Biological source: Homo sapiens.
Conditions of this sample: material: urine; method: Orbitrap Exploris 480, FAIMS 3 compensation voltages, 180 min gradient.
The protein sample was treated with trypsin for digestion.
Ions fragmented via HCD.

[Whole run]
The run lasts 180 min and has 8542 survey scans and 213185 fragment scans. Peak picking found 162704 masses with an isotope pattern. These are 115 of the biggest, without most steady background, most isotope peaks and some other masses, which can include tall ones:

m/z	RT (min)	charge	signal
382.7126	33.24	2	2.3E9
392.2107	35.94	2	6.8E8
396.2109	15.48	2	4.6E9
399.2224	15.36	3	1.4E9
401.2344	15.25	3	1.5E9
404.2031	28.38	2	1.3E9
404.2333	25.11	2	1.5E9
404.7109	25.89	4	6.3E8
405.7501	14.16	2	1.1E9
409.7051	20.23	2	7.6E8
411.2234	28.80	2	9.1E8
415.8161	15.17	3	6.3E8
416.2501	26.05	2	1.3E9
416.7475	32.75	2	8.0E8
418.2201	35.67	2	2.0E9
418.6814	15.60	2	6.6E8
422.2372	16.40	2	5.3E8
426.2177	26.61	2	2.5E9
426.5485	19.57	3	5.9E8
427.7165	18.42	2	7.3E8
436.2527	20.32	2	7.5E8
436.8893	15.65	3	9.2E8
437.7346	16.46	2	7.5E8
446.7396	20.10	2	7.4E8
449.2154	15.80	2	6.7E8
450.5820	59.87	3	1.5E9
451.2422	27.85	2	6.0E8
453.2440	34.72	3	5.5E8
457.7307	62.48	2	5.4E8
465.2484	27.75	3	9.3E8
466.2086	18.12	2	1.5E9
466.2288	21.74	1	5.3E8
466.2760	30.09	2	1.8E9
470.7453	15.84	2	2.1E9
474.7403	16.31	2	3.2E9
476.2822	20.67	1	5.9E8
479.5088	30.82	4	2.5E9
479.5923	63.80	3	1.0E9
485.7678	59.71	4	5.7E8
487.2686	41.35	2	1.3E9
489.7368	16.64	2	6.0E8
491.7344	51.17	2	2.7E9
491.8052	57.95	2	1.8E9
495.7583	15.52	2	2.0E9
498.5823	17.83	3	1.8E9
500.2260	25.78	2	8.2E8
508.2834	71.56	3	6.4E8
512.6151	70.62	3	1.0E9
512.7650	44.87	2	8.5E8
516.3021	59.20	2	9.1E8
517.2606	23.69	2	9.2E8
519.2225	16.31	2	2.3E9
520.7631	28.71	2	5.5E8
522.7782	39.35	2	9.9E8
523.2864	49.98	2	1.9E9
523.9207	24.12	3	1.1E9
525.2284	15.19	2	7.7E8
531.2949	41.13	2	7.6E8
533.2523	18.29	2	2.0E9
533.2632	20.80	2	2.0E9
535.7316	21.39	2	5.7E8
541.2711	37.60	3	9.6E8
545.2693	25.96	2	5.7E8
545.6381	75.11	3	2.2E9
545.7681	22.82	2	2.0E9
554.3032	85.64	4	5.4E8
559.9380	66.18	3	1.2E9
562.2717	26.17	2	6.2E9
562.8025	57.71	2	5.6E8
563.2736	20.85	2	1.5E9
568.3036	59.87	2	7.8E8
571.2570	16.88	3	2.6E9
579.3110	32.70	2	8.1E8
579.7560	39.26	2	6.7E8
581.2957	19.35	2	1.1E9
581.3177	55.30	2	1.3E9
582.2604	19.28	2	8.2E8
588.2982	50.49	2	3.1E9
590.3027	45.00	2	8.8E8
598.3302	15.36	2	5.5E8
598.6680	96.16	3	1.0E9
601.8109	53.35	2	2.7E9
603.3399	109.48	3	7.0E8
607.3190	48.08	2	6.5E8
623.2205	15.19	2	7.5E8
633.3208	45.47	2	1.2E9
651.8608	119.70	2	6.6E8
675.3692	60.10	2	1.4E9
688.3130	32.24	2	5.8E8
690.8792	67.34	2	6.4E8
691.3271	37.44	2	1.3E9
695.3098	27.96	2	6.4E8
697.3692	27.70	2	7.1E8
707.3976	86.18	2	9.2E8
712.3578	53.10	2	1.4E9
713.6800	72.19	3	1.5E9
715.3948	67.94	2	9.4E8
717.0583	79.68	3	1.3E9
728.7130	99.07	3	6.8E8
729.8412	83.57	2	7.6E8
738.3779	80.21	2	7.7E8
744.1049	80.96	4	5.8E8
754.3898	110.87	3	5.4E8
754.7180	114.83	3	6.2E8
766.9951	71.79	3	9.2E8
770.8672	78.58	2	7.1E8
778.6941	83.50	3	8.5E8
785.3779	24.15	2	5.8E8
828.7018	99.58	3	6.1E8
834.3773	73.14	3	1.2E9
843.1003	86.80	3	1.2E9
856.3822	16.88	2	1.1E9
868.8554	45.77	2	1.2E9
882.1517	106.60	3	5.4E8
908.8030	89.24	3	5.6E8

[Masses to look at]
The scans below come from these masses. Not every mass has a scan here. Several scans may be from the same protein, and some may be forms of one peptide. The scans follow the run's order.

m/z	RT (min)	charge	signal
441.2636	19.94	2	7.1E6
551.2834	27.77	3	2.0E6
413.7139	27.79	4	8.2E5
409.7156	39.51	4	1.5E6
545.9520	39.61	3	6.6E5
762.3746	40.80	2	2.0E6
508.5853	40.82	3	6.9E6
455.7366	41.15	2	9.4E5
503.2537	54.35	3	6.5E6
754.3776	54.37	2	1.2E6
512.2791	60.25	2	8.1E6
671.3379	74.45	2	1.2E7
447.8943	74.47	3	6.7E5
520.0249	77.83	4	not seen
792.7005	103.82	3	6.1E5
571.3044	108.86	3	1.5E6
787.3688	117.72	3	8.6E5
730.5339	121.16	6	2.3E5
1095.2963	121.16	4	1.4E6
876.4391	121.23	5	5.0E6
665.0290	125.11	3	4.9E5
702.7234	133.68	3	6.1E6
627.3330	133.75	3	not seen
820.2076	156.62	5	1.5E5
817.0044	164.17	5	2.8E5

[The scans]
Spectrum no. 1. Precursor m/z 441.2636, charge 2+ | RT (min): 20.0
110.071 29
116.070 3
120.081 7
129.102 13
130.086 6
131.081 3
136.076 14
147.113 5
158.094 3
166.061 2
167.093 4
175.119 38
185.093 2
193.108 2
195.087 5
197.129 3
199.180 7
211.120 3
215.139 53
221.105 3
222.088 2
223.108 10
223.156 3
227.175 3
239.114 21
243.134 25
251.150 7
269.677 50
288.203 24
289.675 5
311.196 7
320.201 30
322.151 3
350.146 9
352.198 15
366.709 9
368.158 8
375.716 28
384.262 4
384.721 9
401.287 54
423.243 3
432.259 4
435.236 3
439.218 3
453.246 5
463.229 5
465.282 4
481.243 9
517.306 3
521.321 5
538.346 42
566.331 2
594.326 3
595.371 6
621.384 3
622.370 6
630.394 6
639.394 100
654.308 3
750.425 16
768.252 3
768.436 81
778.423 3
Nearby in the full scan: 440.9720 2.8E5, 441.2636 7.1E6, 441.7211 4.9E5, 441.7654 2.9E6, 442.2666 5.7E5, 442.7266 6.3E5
Suggested sequence: IETHLIR
Reliability: very strong, 99%
Marked peaks: imm H 110.071 | y1-NH3 158.094 | y1 175.119 | internal-LI-CO 199.180 | internal-TH-CO 211.120 | a2 215.139 | internal-TH-H2O 221.105 | internal-HL-CO 223.156 | internal-LI 227.175 | internal-TH 239.114 | b2 243.134 | internal-HL 251.150 | y4++ 269.677 | y2 288.203 | y5-H2O++ 311.196 | y5++ 320.201 | internal-ETH-H2O 350.146 | internal-THL 352.198 | internal-ETH 368.158 | y6-H2O++ 375.716 | y3-NH3 384.262 | y6++ 384.721 | y3 401.287 | precursor-H2O++ 432.259 | a4 453.246 | b4-H2O 463.229 | internal-THLI 465.282 | b4 481.243 | y4-NH3 521.321 | y4 538.346 | a5 566.331 | b5 594.326 | y5-H2O 621.384 | y5-NH3 622.370 | y5 639.394 | y6-H2O 750.425 | y6 768.436

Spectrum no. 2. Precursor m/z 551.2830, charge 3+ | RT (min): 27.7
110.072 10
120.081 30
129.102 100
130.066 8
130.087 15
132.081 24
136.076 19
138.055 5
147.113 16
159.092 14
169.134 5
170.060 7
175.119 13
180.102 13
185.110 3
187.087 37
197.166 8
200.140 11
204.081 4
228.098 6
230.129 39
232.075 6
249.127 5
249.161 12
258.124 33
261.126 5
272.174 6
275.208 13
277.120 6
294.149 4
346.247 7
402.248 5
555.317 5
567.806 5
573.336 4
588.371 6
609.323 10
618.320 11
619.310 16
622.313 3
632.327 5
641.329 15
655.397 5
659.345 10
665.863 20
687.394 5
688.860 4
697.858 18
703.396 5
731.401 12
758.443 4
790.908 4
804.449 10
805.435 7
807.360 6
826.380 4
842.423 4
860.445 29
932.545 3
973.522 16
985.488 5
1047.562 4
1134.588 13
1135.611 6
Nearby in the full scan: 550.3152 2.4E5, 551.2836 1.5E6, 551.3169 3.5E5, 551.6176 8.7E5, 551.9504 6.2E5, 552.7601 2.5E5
Suggested sequence: AWLM(+15.99)SDKTDLEAKK
Reliability: very strong, 99%
Marked peaks: y1-H2O 129.102 | y1-NH3 130.087 | y1 147.113 | imm W 159.092 | a2 230.129 | b2 258.124 | y2 275.208 | y3 346.247 | y10++ 567.806 | y5 588.371 | y11-CH4SO++ 609.323 | y11-H2O++ 632.327 | y11++ 641.329 | y12-CH4SO++ 665.863 | y12-H2O++ 688.860 | y12++ 697.858 | y6 703.396 | y13++ 790.908 | y7 804.449 | y8 932.545 | y9 1047.562 | y10 1134.588

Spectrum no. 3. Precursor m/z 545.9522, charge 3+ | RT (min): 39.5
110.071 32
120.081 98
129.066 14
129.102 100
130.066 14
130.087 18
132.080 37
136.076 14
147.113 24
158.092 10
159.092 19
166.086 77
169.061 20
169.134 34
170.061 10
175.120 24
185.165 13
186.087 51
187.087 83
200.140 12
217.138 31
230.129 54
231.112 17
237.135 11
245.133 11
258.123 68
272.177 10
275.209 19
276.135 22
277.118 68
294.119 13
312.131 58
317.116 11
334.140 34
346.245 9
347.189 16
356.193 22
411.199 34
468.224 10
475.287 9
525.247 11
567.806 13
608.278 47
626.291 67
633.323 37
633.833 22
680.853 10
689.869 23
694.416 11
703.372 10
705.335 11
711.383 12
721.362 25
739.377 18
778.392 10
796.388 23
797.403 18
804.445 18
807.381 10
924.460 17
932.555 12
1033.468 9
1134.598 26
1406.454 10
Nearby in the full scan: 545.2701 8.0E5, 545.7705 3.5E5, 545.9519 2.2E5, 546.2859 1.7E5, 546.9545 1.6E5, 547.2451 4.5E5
Against scan 2, the neutral mass is about 15.99 Da lighter. The peaks in common include scan 2's b2, y1, y2, y3, y7, y10 and y10++. Shifted by that mass, divided by the ion's charge: scan 2's y11++ to 633.323, y12++ to 689.869.
Suggested sequence: AWLMSDKTDLEAKK
Reliability: very strong, 99%
Marked peaks: y1-H2O 129.102 | y1-NH3 130.087 | y1 147.113 | imm W 159.092 | a2 230.129 | b2 258.123 | y2 275.209 | y3 346.245 | y4 475.287 | y10++ 567.806 | y11++ 633.323 | y12-H2O++ 680.853 | y12++ 689.869 | y7 804.445 | y10 1134.598

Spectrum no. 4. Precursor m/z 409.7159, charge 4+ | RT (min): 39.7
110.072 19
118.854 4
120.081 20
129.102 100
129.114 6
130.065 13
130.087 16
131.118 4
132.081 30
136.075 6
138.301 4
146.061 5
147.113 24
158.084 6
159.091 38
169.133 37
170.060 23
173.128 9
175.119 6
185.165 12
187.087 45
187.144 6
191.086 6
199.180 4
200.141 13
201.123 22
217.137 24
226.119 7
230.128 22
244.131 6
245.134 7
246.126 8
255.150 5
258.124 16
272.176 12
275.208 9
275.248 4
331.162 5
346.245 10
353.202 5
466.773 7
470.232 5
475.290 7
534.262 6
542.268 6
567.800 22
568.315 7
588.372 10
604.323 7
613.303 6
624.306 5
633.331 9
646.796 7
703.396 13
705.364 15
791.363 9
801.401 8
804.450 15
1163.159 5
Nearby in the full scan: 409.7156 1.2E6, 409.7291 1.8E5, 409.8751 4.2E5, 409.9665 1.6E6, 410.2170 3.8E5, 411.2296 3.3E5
The same neutral mass as scan 3, at another charge and at about the same time. Shared peaks include scan 3's b2, y1, y2, y3, y4, y7, y10++ and y11++.
Suggested sequence: AWLMSDKTDLEAKK
Reliability: very strong, 99%
Marked peaks: y1-H2O 129.102 | y1-NH3 130.087 | y1 147.113 | imm W 159.091 | a2 230.128 | b2 258.124 | y2 275.208 | internal-SDK 331.162 | y3 346.245 | b3-H2O 353.202 | y8++ 466.773 | y4 475.290 | y10++ 567.800 | y5 588.372 | y11++ 633.331 | y6 703.396 | y7 804.450

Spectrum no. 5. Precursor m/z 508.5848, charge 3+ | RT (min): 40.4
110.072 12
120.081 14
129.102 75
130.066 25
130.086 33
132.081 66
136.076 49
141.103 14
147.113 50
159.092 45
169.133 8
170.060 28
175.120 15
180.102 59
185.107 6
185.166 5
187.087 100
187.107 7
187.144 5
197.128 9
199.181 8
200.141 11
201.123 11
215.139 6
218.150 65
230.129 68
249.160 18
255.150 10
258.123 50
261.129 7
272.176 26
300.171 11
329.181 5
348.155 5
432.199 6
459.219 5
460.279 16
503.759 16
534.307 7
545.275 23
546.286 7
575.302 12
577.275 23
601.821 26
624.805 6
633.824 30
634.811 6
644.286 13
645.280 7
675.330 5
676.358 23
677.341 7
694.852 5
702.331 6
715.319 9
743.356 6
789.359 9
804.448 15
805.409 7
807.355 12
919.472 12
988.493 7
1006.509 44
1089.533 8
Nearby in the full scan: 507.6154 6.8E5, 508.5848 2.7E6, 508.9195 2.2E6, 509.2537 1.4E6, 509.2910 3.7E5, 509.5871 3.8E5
Compared with scan 2, the neutral mass is about 128.09 Da lighter. The peaks in common include that scan's b2 and y1. Moved by the same mass: that scan's y3 to 218.150 (y2 here), y5 to 460.279 (y4 here), y6 to 575.302 (y5 here), y7 to 676.358 (y6 here), y8 to 804.448 (y7 here).
Suggested sequence: AWLM(+15.99)SDKTDLEAK
Reliability: very strong, 99%
Marked peaks: y1-H2O 129.102 | y1-NH3 130.086 | y1 147.113 | imm W 159.092 | y2-H2O 200.141 | y2-NH3 201.123 | y2 218.150 | a2 230.129 | b2 258.123 | internal-LM(+15.99) 261.129 | internal-WL-CO 272.176 | internal-WL 300.171 | y3-H2O 329.181 | y4 460.279 | y9++ 503.759 | y10-CH4SO++ 545.275 | y5 575.302 | y10++ 577.275 | y11-CH4SO++ 601.821 | y11-H2O++ 624.805 | y11++ 633.824 | b11-NH3++ 645.280 | y6 676.358 | y7 804.448 | y8 919.472 | y9-H2O 988.493 | y9 1006.509

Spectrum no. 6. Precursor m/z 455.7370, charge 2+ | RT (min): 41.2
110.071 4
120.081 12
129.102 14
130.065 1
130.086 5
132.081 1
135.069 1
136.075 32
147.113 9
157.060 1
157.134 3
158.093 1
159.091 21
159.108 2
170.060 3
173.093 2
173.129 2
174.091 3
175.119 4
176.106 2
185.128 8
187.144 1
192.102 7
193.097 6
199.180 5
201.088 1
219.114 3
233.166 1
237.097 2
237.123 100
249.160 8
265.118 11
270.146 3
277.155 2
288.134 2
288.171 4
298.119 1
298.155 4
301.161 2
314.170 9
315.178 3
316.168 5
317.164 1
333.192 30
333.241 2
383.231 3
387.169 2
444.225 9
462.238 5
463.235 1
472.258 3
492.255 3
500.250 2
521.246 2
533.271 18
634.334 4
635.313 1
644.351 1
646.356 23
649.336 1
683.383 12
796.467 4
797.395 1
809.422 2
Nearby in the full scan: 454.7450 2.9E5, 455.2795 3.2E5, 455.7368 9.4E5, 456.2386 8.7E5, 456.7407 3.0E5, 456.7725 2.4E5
Suggested sequence: TYIAEWK
Reliability: very strong, 99%
Marked peaks: y1-H2O 129.102 | y1-NH3 130.086 | imm Y 136.075 | y1 147.113 | internal-IA-CO 157.134 | imm W 159.091 | internal-AE-CO 173.093 | internal-IA 185.128 | internal-AE 201.088 | a2 237.123 | internal-YI-CO 249.160 | b2 265.118 | internal-YI 277.155 | internal-IAE 314.170 | y2-NH3 316.168 | y2 333.192 | internal-AEW 387.169 | y3-H2O 444.225 | y3 462.238 | internal-IAEW 500.250 | y4 533.271 | y5 646.356 | y6 809.422

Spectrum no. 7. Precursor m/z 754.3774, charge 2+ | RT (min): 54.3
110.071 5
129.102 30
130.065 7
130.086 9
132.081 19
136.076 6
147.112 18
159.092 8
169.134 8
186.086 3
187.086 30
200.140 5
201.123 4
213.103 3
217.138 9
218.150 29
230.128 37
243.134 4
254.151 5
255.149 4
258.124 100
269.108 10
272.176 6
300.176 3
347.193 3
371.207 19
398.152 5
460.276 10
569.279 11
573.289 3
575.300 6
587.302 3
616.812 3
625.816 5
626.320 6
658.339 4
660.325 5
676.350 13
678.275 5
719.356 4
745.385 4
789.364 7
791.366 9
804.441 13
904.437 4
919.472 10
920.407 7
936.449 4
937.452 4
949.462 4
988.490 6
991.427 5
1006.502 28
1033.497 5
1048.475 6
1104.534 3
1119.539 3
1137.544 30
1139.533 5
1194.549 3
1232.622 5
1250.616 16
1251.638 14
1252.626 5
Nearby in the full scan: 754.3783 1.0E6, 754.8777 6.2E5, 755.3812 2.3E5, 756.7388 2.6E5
Compared with scan 5, the neutral mass is about 15.99 Da lighter. Shared peaks include scan 5's y1, y2, y4, y5, y6, y7, y8 and y9. Moved by the same mass, divided by the ion's charge: scan 5's y10++ to 569.279, y11++ to 625.816.
Suggested sequence: AWLMSDKTDLEAK
Reliability: very strong, 99%
Marked peaks: y1-H2O 129.102 | y1-NH3 130.086 | y1 147.112 | imm W 159.092 | y2-H2O 200.140 | y2-NH3 201.123 | y2 218.150 | a2 230.128 | internal-LE 243.134 | b2 258.124 | y3 347.193 | b3 371.207 | y4 460.276 | y10++ 569.279 | y5 575.300 | y11-H2O++ 616.812 | y11++ 625.816 | y11++ isotope 626.320 | y6-H2O 658.339 | y6 676.350 | y7 804.441 | y8 919.472 | y9-H2O 988.490 | y9 1006.502 | b9 1048.475 | y10-H2O 1119.539 | y10 1137.544 | y11-H2O 1232.622 | y11 1250.616

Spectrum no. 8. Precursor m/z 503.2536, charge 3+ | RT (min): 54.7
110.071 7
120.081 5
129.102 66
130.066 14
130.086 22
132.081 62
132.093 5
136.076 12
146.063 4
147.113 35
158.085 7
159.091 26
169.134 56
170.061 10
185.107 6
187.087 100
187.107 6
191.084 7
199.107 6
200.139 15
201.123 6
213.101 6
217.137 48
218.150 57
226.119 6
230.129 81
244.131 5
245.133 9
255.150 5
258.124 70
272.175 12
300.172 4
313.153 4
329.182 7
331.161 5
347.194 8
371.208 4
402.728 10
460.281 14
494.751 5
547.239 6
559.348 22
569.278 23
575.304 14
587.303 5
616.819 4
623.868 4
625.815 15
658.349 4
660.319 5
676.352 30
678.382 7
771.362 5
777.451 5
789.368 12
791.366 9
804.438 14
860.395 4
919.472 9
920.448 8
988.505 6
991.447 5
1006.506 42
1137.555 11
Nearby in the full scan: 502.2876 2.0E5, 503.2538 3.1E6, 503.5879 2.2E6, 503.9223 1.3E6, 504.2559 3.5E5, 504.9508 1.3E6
Same neutral mass as scan 7, in a different charge state and at about the same time. The peaks in common include scan 7's y5, y6, y7, y8, y9, y10, y10++ and y11++.
Suggested sequence: AWLMSDKTDLEAK
Reliability: very strong, 99%
Marked peaks: y1-H2O 129.102 | y1-NH3 130.086 | y1 147.113 | imm W 159.091 | y2-H2O 200.139 | y2-NH3 201.123 | internal-LM-CO 217.137 | y2 218.150 | a2 230.129 | internal-DK 244.131 | internal-LM 245.133 | b2 258.124 | internal-WL-CO 272.175 | internal-WL 300.172 | internal-SDK-H2O 313.153 | y3-H2O 329.182 | internal-SDK 331.161 | y3 347.194 | b3 371.208 | y7++ 402.728 | y4 460.281 | y9-H2O++ 494.751 | y10++ 569.278 | y5 575.304 | y11-H2O++ 616.819 | y11++ 625.815 | y6 676.352 | y7 804.438 | y8 919.472 | y9-H2O 988.505 | y9 1006.506 | y10 1137.555

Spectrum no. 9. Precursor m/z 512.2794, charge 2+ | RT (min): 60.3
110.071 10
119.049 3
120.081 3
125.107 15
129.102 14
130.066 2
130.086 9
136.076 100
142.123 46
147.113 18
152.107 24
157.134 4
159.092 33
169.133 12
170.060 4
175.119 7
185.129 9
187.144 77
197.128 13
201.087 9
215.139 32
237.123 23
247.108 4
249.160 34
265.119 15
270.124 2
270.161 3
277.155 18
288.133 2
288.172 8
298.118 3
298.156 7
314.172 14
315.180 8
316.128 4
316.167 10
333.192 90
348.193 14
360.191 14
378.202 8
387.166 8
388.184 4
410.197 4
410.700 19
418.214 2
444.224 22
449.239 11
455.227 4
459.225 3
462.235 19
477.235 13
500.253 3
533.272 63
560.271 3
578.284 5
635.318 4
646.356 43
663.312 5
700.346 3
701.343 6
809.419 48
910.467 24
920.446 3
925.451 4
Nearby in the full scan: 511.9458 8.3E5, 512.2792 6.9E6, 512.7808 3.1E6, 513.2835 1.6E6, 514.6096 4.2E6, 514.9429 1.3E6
Against scan 6, this peptide measures about 113.08 Da heavier. The peaks in common include that scan's y1, y2, y3, y4, y5 and y6. Moved by the same mass: scan 6's b2 to 378.202 (b3 here).
Suggested sequence: LTYIAEWK
Reliability: very strong, 99%
Marked peaks: y1-H2O 129.102 | y1-NH3 130.086 | imm Y 136.076 | y1 147.113 | internal-IA-CO 157.134 | imm W 159.092 | internal-IA 185.129 | a2 187.144 | b2-H2O 197.128 | internal-AE 201.087 | b2 215.139 | internal-TY-CO 237.123 | internal-TY-H2O 247.108 | internal-YI-CO 249.160 | internal-TY 265.119 | internal-YI 277.155 | internal-EW-CO 288.133 | internal-EW-H2O 298.118 | internal-IAE 314.172 | y2-H2O 315.180 | internal-EW 316.128 | y2-NH3 316.167 | y2 333.192 | internal-YIA 348.193 | b3-H2O 360.191 | b3 378.202 | internal-AEW 387.166 | y3-H2O 444.224 | internal-TYIA 449.239 | y3 462.235 | internal-YIAE 477.235 | internal-IAEW 500.253 | y4 533.272 | y5 646.356 | y6 809.419 | y7 910.467

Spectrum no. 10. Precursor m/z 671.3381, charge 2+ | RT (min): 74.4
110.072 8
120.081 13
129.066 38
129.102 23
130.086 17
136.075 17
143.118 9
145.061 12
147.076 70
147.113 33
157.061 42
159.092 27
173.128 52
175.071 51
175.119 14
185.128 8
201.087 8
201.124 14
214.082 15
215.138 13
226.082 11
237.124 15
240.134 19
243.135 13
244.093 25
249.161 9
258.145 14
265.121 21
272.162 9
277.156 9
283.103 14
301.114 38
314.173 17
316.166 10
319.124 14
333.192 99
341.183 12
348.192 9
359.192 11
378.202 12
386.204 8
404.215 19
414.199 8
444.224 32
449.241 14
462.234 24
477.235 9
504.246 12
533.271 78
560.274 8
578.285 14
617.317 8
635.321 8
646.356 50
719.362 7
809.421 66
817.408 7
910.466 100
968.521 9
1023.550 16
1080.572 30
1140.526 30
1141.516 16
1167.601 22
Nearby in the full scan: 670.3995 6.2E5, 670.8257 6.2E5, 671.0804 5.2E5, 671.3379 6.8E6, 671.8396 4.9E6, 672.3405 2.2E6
Relative to scan 9, the neutral mass is about 318.12 Da heavier. The peaks in common include that scan's y1, y2, y3, y4, y5, y6 and y7.
Suggested sequence: SSSGLTYIAEWK
Reliability: very strong, 99%
Marked peaks: y1-H2O 129.102 | y1-NH3 130.086 | imm Y 136.075 | internal-SG 145.061 | a2 147.076 | y1 147.113 | b2-H2O 157.061 | imm W 159.092 | b2 175.071 | internal-IA 185.128 | internal-AE 201.087 | internal-LT 215.138 | internal-TY-CO 237.124 | internal-SGL-H2O 240.134 | b3-H2O 244.093 | internal-YI-CO 249.161 | internal-SGL 258.145 | internal-TY 265.121 | internal-GLT 272.162 | internal-YI 277.156 | b4-H2O 301.114 | internal-IAE 314.173 | y2-NH3 316.166 | b4 319.124 | y2 333.192 | internal-YIA 348.192 | internal-SGLT 359.192 | internal-LTY 378.202 | b5-H2O 414.199 | y3-H2O 444.224 | internal-TYIA 449.241 | y3 462.234 | internal-YIAE 477.235 | y4 533.271 | y5 646.356 | y6 809.421 | y7 910.466 | y8 1023.550 | y9 1080.572 | y10 1167.601

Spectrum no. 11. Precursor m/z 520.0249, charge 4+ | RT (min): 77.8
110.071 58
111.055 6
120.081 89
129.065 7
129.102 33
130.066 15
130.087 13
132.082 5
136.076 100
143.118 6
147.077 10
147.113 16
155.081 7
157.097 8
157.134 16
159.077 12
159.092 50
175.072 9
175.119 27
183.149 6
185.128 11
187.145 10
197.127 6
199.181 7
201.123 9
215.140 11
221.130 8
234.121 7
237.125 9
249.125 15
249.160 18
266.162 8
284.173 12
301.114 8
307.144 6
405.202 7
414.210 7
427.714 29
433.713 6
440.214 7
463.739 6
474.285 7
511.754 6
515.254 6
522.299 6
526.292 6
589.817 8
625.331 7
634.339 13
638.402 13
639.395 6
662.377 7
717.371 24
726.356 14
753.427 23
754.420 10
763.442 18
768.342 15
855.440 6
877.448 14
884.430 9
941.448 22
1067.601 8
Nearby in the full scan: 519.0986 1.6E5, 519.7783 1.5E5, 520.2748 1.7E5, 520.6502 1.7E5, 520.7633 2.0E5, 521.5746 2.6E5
Suggested sequence: SSSGLTYIAEWKGGLLEHK as its M+1 isotope
Reliability: strong, 90%
Marked peaks: imm H 110.071 | y1-H2O 129.102 | y1-NH3 130.087 | imm Y 136.076 | a2 147.077 | y1 147.113 | imm W 159.092 | b2 175.072 | y2-H2O 266.162 | y2 284.173 | b4-H2O 301.114 | y10-H2O++ 589.817 | y11++ 634.339 | y7 753.427 | y9 1067.601

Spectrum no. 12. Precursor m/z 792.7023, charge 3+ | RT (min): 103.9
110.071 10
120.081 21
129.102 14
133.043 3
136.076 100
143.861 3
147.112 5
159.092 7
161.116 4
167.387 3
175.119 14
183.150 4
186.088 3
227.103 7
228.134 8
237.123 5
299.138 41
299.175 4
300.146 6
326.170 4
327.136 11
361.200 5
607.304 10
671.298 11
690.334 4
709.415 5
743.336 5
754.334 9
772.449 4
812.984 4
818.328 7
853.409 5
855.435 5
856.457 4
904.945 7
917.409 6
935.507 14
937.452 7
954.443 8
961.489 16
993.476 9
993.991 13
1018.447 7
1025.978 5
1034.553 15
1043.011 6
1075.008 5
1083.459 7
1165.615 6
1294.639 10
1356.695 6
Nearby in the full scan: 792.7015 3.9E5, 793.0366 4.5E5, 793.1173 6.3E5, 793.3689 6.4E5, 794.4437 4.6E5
Suggested sequence: YYILRPEVMETYM(+15.99)YM(+15.99)WR
Reliability: very strong, 99%
Marked peaks: imm Y 136.076 | imm W 159.092 | y1 175.119 | internal-PE 227.103 | a2 299.138 | internal-PEV 326.170 | b2 327.136 | y2 361.200 | y4-CH4SO 607.304 | y4 671.298 | b5 709.415 | y5-CH4SO 754.334 | y5 818.328 | b13++ 853.409 | b7 935.507 | y7-CH4SO 1018.447 | b8 1034.553 | b9 1165.615 | b10 1294.639

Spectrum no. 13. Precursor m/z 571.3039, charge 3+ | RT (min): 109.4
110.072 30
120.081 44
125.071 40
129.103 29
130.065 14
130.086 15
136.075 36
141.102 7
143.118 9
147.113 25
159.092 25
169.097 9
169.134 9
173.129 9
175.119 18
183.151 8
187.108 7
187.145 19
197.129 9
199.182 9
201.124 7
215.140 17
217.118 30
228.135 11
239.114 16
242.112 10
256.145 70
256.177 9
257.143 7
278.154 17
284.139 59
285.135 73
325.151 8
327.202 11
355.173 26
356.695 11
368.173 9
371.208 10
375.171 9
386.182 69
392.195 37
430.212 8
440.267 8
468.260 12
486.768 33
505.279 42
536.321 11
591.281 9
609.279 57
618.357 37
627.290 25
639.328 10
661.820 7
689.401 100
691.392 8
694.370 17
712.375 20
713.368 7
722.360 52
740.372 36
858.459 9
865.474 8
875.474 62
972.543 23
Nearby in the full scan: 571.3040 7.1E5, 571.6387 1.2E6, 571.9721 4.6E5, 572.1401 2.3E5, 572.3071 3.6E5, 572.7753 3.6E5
Suggested sequence: FHTPSGIPWALLNMK
Reliability: very strong, 99%
Marked peaks: imm H 110.072 | imm F 120.081 | y1-H2O 129.103 | y1-NH3 130.086 | y1 147.113 | imm W 159.092 | internal-LN 228.135 | internal-HT 239.114 | internal-PSG 242.112 | internal-PW-CO 256.145 | a2 257.143 | y2 278.154 | internal-PW 284.139 | b2 285.135 | b3-H2O 368.173 | internal-WAL 371.208 | y3-NH3 375.171 | b3 386.182 | y3 392.195 | internal-IPWA 468.260 | y8++ 486.768 | y4 505.279 | b6-H2O 609.279 | y5 618.357 | b6 627.290 | y6 689.401 | a7 712.375 | b7-H2O 722.360 | b7 740.372 | y7-NH3 858.459 | y7 875.474 | y8 972.543

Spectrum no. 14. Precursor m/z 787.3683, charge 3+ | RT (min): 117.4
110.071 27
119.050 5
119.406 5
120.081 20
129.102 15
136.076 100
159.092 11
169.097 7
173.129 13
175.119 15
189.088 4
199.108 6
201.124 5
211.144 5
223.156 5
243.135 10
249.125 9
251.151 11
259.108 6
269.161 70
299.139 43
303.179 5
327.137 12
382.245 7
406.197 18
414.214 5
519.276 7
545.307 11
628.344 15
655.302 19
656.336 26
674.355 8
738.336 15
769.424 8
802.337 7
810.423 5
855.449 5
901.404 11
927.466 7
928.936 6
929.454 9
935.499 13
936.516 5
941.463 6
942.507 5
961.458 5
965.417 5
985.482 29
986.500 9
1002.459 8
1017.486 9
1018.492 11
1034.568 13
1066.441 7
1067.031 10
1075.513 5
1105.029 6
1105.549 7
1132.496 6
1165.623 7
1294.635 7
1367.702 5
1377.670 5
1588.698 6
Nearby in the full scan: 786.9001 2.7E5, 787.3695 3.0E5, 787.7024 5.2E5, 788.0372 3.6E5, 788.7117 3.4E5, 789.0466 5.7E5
Relative to scan 12, this peptide measures about 16.00 Da lighter. The peaks in common include scan 12's b2, b7, b8 and y1. Moved by the same mass: that scan's y4 to 655.302, y5 to 802.337.
Suggested sequence: YYILRPEVMETYM(+15.99)YMWR
Reliability: strong, 95%
Marked peaks: imm Y 136.076 | imm W 159.092 | y1 175.119 | a2 299.139 | b2 327.137 | y4 655.302 | y5-CH4SO 738.336 | y5 802.337 | y6-CH4SO 901.404 | b7 935.499 | y15-CH4SO++ 985.482 | y15++ 1017.486 | b8 1034.568 | y7 1066.441

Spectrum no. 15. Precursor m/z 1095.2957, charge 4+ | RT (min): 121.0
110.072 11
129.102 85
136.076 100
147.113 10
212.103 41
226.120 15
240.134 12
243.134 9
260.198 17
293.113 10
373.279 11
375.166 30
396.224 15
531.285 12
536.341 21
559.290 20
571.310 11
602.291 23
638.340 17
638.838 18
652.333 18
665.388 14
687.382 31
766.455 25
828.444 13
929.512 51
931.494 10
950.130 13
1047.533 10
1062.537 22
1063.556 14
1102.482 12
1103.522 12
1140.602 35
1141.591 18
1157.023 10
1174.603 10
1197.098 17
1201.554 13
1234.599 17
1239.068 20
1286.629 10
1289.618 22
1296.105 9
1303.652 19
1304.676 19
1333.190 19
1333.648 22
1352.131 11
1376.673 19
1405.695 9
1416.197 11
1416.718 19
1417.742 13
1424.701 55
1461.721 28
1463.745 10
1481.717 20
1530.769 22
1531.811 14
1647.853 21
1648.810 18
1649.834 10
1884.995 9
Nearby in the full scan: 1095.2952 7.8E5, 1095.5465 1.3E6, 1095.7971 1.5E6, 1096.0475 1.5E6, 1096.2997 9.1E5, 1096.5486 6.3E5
Suggested sequence: LEKPQGLYPNYLNPSSGQWGQHHVSVGGLGDSFYEYLLK
Reliability: strong, 90%
Marked peaks: imm H 110.072 | y1-H2O 129.102 | imm Y 136.076 | y1 147.113 | internal-PN 212.103 | internal-PQ 226.120 | b2 243.134 | y2 260.198 | internal-YE 293.113 | y3 373.279 | internal-YPN 375.166 | internal-PQGL 396.224 | y4 536.341 | internal-PQGLY 559.290 | internal-PNYLN 602.291 | b11++ 652.333 | y5 665.388 | b7 766.455 | y6 828.444 | b8 929.512 | y26+++ 950.130 | y8 1062.537 | b10 1140.602 | y10 1234.599 | b11-NH3 1286.629 | b11 1303.652 | y26-NH3++ 1416.197 | y26++ 1424.701 | y13 1461.721 | y27++ 1481.717 | b13 1530.769 | y15 1647.853 | b31-H2O++ 1649.834

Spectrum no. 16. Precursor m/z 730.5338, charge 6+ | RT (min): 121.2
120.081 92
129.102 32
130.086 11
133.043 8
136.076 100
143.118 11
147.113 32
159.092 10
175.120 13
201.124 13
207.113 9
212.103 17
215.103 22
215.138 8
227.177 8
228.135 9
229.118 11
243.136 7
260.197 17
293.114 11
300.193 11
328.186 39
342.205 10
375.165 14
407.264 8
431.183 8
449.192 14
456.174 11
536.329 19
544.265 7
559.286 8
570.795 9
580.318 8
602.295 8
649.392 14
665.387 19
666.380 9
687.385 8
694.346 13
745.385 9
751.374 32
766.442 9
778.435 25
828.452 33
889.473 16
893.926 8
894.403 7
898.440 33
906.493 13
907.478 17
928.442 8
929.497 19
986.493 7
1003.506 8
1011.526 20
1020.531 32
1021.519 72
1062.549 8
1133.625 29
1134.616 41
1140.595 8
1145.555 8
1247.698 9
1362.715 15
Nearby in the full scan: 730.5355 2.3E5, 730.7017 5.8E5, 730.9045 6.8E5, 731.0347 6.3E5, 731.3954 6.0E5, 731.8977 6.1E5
Same neutral mass as scan 15, in a different charge state and at about the same time. The peaks in common include that scan's b7, b8, b10, y1, y2, y5, y6 and y8.
Suggested sequence: LEKPQGLYPNYLNPSSGQWGQHHVSVGGLGDSFYEYLLK
Reliability: weak, 60%
Marked peaks: imm F 120.081 | y1-H2O 129.102 | y1-NH3 130.086 | imm Y 136.076 | y1 147.113 | imm W 159.092 | a2 215.138 | internal-GGL 228.135 | b2 243.136 | y2 260.197 | internal-YPN 375.165 | internal-YEY 456.174 | internal-PQGLY 559.286 | b10++ 570.795 | internal-PNYLN 602.295 | y5 665.387 | y12-NH3++ 694.346 | b7 766.442 | y6 828.452 | b8 929.497 | y8 1062.549 | b10 1140.595

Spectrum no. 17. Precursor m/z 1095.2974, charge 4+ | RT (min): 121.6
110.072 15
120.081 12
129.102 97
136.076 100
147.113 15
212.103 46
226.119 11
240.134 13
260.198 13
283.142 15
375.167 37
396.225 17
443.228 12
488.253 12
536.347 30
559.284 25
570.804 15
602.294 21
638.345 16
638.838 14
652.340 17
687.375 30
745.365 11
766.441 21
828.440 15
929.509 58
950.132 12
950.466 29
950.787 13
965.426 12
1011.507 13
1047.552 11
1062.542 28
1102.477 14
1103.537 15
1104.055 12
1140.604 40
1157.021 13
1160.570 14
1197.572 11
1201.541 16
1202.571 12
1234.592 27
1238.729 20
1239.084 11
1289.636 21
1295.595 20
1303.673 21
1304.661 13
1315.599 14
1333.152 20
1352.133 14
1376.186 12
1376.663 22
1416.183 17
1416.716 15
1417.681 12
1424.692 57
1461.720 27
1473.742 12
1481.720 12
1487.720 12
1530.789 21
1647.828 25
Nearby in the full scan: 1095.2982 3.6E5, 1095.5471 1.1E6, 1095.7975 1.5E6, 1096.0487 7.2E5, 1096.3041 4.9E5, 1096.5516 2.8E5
Same precursor as scan 15. Recurring here: that scan's y6, y8, y10, y13, y15, y26++, y26+++ and y27++.
Suggested sequence: LEKPQGLYPNYLNPSSGQWGQHHVSVGGLGDSFYEYLLK
Reliability: strong, 90%
Marked peaks: imm H 110.072 | imm F 120.081 | y1-H2O 129.102 | imm Y 136.076 | y1 147.113 | internal-PN 212.103 | internal-PQ 226.119 | y2 260.198 | internal-PQG 283.142 | internal-YPN 375.167 | internal-PQGL 396.225 | internal-LYPN 488.253 | y4 536.347 | internal-PQGLY 559.284 | b10++ 570.804 | internal-PNYLN 602.294 | b11++ 652.340 | b7 766.441 | y6 828.440 | b8 929.509 | y26+++ 950.132 | y26+++ isotope 950.466 | y8 1062.542 | y20++ 1103.537 | b10 1140.604 | y9-NH3 1160.570 | y10 1234.592 | b22-H2O++ 1239.084 | b11 1303.673 | y25++ 1376.186 | y26-NH3++ 1416.183 | y26++ 1424.692 | y13 1461.720 | y27++ 1481.720 | b27++ 1487.720 | b13 1530.789 | y15 1647.828

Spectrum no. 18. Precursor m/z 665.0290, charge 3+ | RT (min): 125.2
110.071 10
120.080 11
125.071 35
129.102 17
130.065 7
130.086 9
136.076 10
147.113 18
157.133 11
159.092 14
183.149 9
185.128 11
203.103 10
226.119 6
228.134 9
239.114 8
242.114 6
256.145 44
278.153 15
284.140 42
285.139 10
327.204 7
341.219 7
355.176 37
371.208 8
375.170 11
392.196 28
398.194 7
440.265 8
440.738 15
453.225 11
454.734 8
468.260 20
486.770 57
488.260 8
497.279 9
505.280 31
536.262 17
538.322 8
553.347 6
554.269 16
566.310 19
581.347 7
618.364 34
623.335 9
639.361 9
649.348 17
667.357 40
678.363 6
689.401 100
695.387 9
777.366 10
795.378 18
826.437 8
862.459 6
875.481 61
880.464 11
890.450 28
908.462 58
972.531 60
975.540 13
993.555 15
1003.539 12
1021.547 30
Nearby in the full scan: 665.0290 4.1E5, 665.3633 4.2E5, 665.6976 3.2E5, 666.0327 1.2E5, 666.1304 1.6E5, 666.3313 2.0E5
Against scan 13, the neutral mass is about 281.18 Da heavier. Recurring here: that scan's y2, y3, y4, y5, y6, y7, y8 and y8++. Shifted by that mass: scan 13's b2 to 566.310 (b5 here), b3 to 667.357 (b6 here), b6 to 908.462 (b9 here), b7 to 1021.547 (b10 here).
Suggested sequence: LPAFHTPSGIPWALLNMK
Reliability: very strong, 98%
Marked peaks: imm H 110.071 | imm F 120.080 | y1-H2O 129.102 | y1-NH3 130.086 | y1 147.113 | internal-AL-CO 157.133 | imm W 159.092 | a2 183.149 | internal-AL 185.128 | internal-LN 228.134 | internal-HT 239.114 | internal-PSG 242.114 | internal-PW-CO 256.145 | y2 278.153 | internal-PW 284.140 | internal-LLN 341.219 | internal-PWA 355.176 | internal-WAL 371.208 | y3-NH3 375.170 | y3 392.196 | internal-PAFH 453.225 | b9++ 454.734 | internal-IPWA 468.260 | y8++ 486.770 | y4 505.280 | internal-PAFHT 554.269 | b5 566.310 | internal-PWALL 581.347 | y5 618.364 | a6 639.361 | b6-H2O 649.348 | b6 667.357 | y6 689.401 | internal-PWALLN 695.387 | y7 875.481 | a9 880.464 | b9-H2O 890.450 | b9 908.462 | y8 972.531 | a10 993.555 | b10-H2O 1003.539 | b10 1021.547

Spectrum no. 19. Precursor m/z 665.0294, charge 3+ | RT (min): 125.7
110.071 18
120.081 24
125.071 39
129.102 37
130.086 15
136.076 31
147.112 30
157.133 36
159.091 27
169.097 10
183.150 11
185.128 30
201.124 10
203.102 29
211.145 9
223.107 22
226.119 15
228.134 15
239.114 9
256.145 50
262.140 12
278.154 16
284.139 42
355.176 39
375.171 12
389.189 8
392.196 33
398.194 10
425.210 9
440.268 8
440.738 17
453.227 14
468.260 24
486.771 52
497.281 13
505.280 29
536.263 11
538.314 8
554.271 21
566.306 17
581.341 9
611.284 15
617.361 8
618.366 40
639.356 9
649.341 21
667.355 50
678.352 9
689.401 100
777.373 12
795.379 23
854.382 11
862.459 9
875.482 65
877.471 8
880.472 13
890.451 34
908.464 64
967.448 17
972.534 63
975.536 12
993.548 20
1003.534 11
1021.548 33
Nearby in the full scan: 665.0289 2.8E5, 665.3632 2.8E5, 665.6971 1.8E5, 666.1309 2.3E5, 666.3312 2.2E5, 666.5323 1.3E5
Same precursor as scan 18. Shared peaks include that scan's y2, y3, y4, y5, y6, y7, y8 and y8++.
Suggested sequence: LPAFHTPSGIPWALLNMK
Reliability: very strong, 99%
Marked peaks: imm H 110.071 | imm F 120.081 | y1-H2O 129.102 | y1-NH3 130.086 | y1 147.112 | internal-AL-CO 157.133 | imm W 159.091 | internal-PA 169.097 | a2 183.150 | internal-AL 185.128 | b2 211.145 | internal-LN 228.134 | internal-HT 239.114 | internal-PW-CO 256.145 | y2 278.154 | internal-PW 284.139 | internal-PWA 355.176 | y3-NH3 375.171 | y3 392.196 | internal-PAFH 453.227 | internal-IPWA 468.260 | y8++ 486.771 | y4 505.280 | a5 538.314 | internal-PAFHT 554.271 | b5 566.306 | internal-PWALL 581.341 | y5 618.366 | b6-H2O 649.341 | b6 667.355 | y6 689.401 | y7 875.482 | a9 880.472 | b9-H2O 890.451 | b9 908.464 | y8 972.534 | a10 993.548 | b10-H2O 1003.534 | b10 1021.548

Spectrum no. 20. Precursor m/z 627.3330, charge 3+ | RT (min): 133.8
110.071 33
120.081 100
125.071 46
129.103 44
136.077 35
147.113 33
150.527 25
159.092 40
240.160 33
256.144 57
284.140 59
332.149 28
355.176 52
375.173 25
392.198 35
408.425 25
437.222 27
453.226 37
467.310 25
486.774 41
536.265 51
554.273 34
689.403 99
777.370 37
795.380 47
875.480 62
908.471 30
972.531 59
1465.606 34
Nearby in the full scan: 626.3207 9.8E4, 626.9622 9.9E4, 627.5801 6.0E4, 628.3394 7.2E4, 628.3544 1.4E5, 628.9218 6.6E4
Against scan 18, this peptide measures about 113.09 Da lighter. Shared peaks include that scan's y1, y3, y6, y7, y8 and y8++. Moved by the same mass: scan 18's b5 to 453.226 (b4 here), b6 to 554.273 (b5 here), b9 to 795.380 (b8 here), b10 to 908.471 (b9 here).
Suggested sequence: PAFHTPSGIPWALLNMK
Reliability: very strong, 99%
Marked peaks: imm H 110.071 | imm F 120.081 | y1-H2O 129.103 | y1 147.113 | imm W 159.092 | internal-PW-CO 256.144 | internal-PW 284.140 | internal-PWA 355.176 | y3-NH3 375.173 | y3 392.198 | b4 453.226 | y8++ 486.774 | b5-H2O 536.265 | b5 554.273 | y6 689.403 | b8-H2O 777.370 | b8 795.380 | y7 875.480 | b9 908.471 | y8 972.531

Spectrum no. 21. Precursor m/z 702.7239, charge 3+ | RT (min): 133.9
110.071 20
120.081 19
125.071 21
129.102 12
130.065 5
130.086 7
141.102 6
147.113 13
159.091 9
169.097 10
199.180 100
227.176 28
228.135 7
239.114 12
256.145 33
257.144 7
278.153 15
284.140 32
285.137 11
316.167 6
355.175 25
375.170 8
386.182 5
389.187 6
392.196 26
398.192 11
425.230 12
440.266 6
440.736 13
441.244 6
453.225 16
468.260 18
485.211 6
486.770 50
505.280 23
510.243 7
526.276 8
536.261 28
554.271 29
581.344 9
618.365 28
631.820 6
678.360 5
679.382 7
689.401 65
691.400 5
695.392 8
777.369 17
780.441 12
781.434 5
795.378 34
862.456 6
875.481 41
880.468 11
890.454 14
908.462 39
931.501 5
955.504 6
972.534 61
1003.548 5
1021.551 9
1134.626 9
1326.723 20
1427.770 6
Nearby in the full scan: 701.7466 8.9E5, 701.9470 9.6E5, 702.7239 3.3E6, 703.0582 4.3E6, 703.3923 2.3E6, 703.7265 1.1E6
Compared with scan 19, the neutral mass is about 113.08 Da heavier. Shared peaks include scan 19's y2, y3, y4, y5, y6, y7, y8 and y8++. Shifted by that mass: scan 19's b6 to 780.441 (b7 here), b9 to 1021.551 (b10 here), b10 to 1134.626 (b11 here).
Suggested sequence: LLPAFHTPSGIPWALLNMK
Reliability: very strong, 99%
Marked peaks: imm H 110.071 | imm F 120.081 | y1-H2O 129.102 | y1-NH3 130.086 | internal-PA-CO 141.102 | y1 147.113 | imm W 159.091 | internal-PA 169.097 | a2 199.180 | b2 227.176 | internal-LN 228.135 | internal-HT 239.114 | internal-PW-CO 256.145 | y2 278.153 | internal-PW 284.140 | internal-PAF 316.167 | internal-PWA 355.175 | y3-NH3 375.170 | internal-FHT 386.182 | y3 392.196 | internal-PAFH 453.225 | internal-IPWA 468.260 | y8++ 486.770 | y4 505.280 | internal-PAFHT 554.271 | internal-PWALL 581.344 | y5 618.365 | y6 689.401 | internal-PWALLN 695.392 | b7 780.441 | y7 875.481 | y17-H2O++ 931.501 | y8-NH3 955.504 | y8 972.534 | b10 1021.551 | b11 1134.626 | y12 1326.723 | y13 1427.770

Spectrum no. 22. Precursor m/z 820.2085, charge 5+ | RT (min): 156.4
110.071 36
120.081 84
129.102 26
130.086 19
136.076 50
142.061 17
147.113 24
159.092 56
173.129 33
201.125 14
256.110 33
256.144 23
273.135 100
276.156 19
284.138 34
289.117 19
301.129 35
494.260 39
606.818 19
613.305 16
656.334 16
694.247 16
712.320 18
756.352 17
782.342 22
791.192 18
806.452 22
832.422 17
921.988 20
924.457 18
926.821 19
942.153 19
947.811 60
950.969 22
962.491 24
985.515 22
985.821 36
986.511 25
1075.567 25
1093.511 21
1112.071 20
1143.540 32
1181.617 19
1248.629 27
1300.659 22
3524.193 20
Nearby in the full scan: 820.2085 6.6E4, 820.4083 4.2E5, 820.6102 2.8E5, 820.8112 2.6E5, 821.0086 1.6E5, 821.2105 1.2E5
Suggested sequence: NWPWASGGSSILAEFGTLHLEFM(+15.99)HLSHLSGNPIFAEK
Reliability: strong, 90%
Marked peaks: imm H 110.071 | imm F 120.081 | y1-H2O 129.102 | y1-NH3 130.086 | y1 147.113 | imm W 159.092 | internal-SI-CO 173.129 | internal-SI 201.125 | internal-WP-CO 256.144 | a2 273.135 | y2 276.156 | internal-WP 284.138 | internal-SGGS 289.117 | b2 301.129 | y4 494.260 | y11++ 606.818 | y25+++ 947.811 | y9 962.491 | y26+++ 985.515 | y10 1075.567 | y19++ 1112.071 | b11 1143.540

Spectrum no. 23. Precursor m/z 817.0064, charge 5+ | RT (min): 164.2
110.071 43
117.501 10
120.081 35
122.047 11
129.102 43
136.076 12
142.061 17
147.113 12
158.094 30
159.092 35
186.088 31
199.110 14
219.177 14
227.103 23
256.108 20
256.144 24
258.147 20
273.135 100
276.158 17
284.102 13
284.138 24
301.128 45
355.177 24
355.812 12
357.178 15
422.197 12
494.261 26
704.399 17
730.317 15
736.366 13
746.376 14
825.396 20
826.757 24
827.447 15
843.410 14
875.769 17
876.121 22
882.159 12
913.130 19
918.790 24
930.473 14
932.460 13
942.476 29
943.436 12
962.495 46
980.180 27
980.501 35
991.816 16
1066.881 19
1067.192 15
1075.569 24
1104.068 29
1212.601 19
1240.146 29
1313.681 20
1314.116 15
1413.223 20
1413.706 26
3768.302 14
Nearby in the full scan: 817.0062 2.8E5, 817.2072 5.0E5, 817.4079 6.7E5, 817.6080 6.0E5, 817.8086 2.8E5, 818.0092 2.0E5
Relative to scan 22, the neutral mass is about 16.01 Da lighter. The peaks in common include that scan's b2, y1, y2, y4, y9 and y10. Shifted by that mass, divided by the ion's charge: that scan's y19++ to 1104.068, y25+++ to 942.476, y26+++ to 980.180.
Suggested sequence: NWPWASGGSSILAEFGTLHLEFMHLSHLSGNPIFAEK
Reliability: strong, 90%
Marked peaks: imm H 110.071 | imm F 120.081 | y1-H2O 129.102 | y1 147.113 | imm W 159.092 | internal-WP-CO 256.144 | y2-H2O 258.147 | a2 273.135 | y2 276.158 | b2-NH3 284.102 | internal-WP 284.138 | b2 301.128 | internal-PWA 355.177 | y4 494.261 | y6 704.399 | y19+++ 736.366 | y22+++ 826.757 | y23+++ 875.769 | y24+++ 918.790 | y25+++ 942.476 | y9 962.495 | y26+++ 980.180 | y10 1075.569 | y19++ 1104.068 | y25++ 1413.223

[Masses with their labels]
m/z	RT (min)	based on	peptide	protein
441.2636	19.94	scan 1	IETHLIR	MAN1A1
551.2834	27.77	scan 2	AWLM(+15.99)SDKTDLEAKK	MAN1A1
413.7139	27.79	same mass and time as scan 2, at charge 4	AWLM(+15.99)SDKTDLEAKK	MAN1A1
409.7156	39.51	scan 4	AWLMSDKTDLEAKK	MAN1A1
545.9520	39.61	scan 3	AWLMSDKTDLEAKK	MAN1A1
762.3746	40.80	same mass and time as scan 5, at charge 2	AWLM(+15.99)SDKTDLEAK	MAN1A1
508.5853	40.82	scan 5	AWLM(+15.99)SDKTDLEAK	MAN1A1
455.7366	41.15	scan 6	TYIAEWK	MAN1A1
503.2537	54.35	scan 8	AWLMSDKTDLEAK	MAN1A1
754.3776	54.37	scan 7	AWLMSDKTDLEAK	MAN1A1
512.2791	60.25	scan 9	LTYIAEWK	MAN1A1
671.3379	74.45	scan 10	SSSGLTYIAEWK	MAN1A1
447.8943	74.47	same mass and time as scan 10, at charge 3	SSSGLTYIAEWK	MAN1A1
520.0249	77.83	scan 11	SSSGLTYIAEWKGGLLEHK as its M+1 isotope	MAN1A1
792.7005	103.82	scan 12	YYILRPEVMETYM(+15.99)YM(+15.99)WR	MAN1A1
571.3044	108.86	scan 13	FHTPSGIPWALLNMK	MAN1A1
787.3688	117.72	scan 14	YYILRPEVMETYM(+15.99)YMWR	MAN1A1
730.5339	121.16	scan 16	LEKPQGLYPNYLNPSSGQWGQHHVSVGGLGDSFYEYLLK (uncertain)	MAN1A1, if the peptide is right
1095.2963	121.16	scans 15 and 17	LEKPQGLYPNYLNPSSGQWGQHHVSVGGLGDSFYEYLLK	MAN1A1
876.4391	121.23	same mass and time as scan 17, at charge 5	LEKPQGLYPNYLNPSSGQWGQHHVSVGGLGDSFYEYLLK	MAN1A1
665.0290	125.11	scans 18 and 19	LPAFHTPSGIPWALLNMK	MAN1A1
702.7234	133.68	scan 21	LLPAFHTPSGIPWALLNMK	MAN1A1
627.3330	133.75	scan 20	PAFHTPSGIPWALLNMK	MAN1A1
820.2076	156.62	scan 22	NWPWASGGSSILAEFGTLHLEFM(+15.99)HLSHLSGNPIFAEK	MAN1A1
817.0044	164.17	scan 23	NWPWASGGSSILAEFGTLHLEFMHLSHLSGNPIFAEK	MAN1A1

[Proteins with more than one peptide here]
- Scans 1, 2, 3, 4, 5, 6, 7, 8, 9, 10, 11, 12, 13, 14, 15, 17, 18, 19, 20, 21, 22 and 23: 14 peptides of Mannosyl-oligosaccharide 1,2-alpha-mannosidase IA (MAN1A1, P33908). These scans cover residues 312-330, 336-372, 383-435, 444-450, 452-470 and 541-557 of its 653 residues. Scan 16 may belong here too.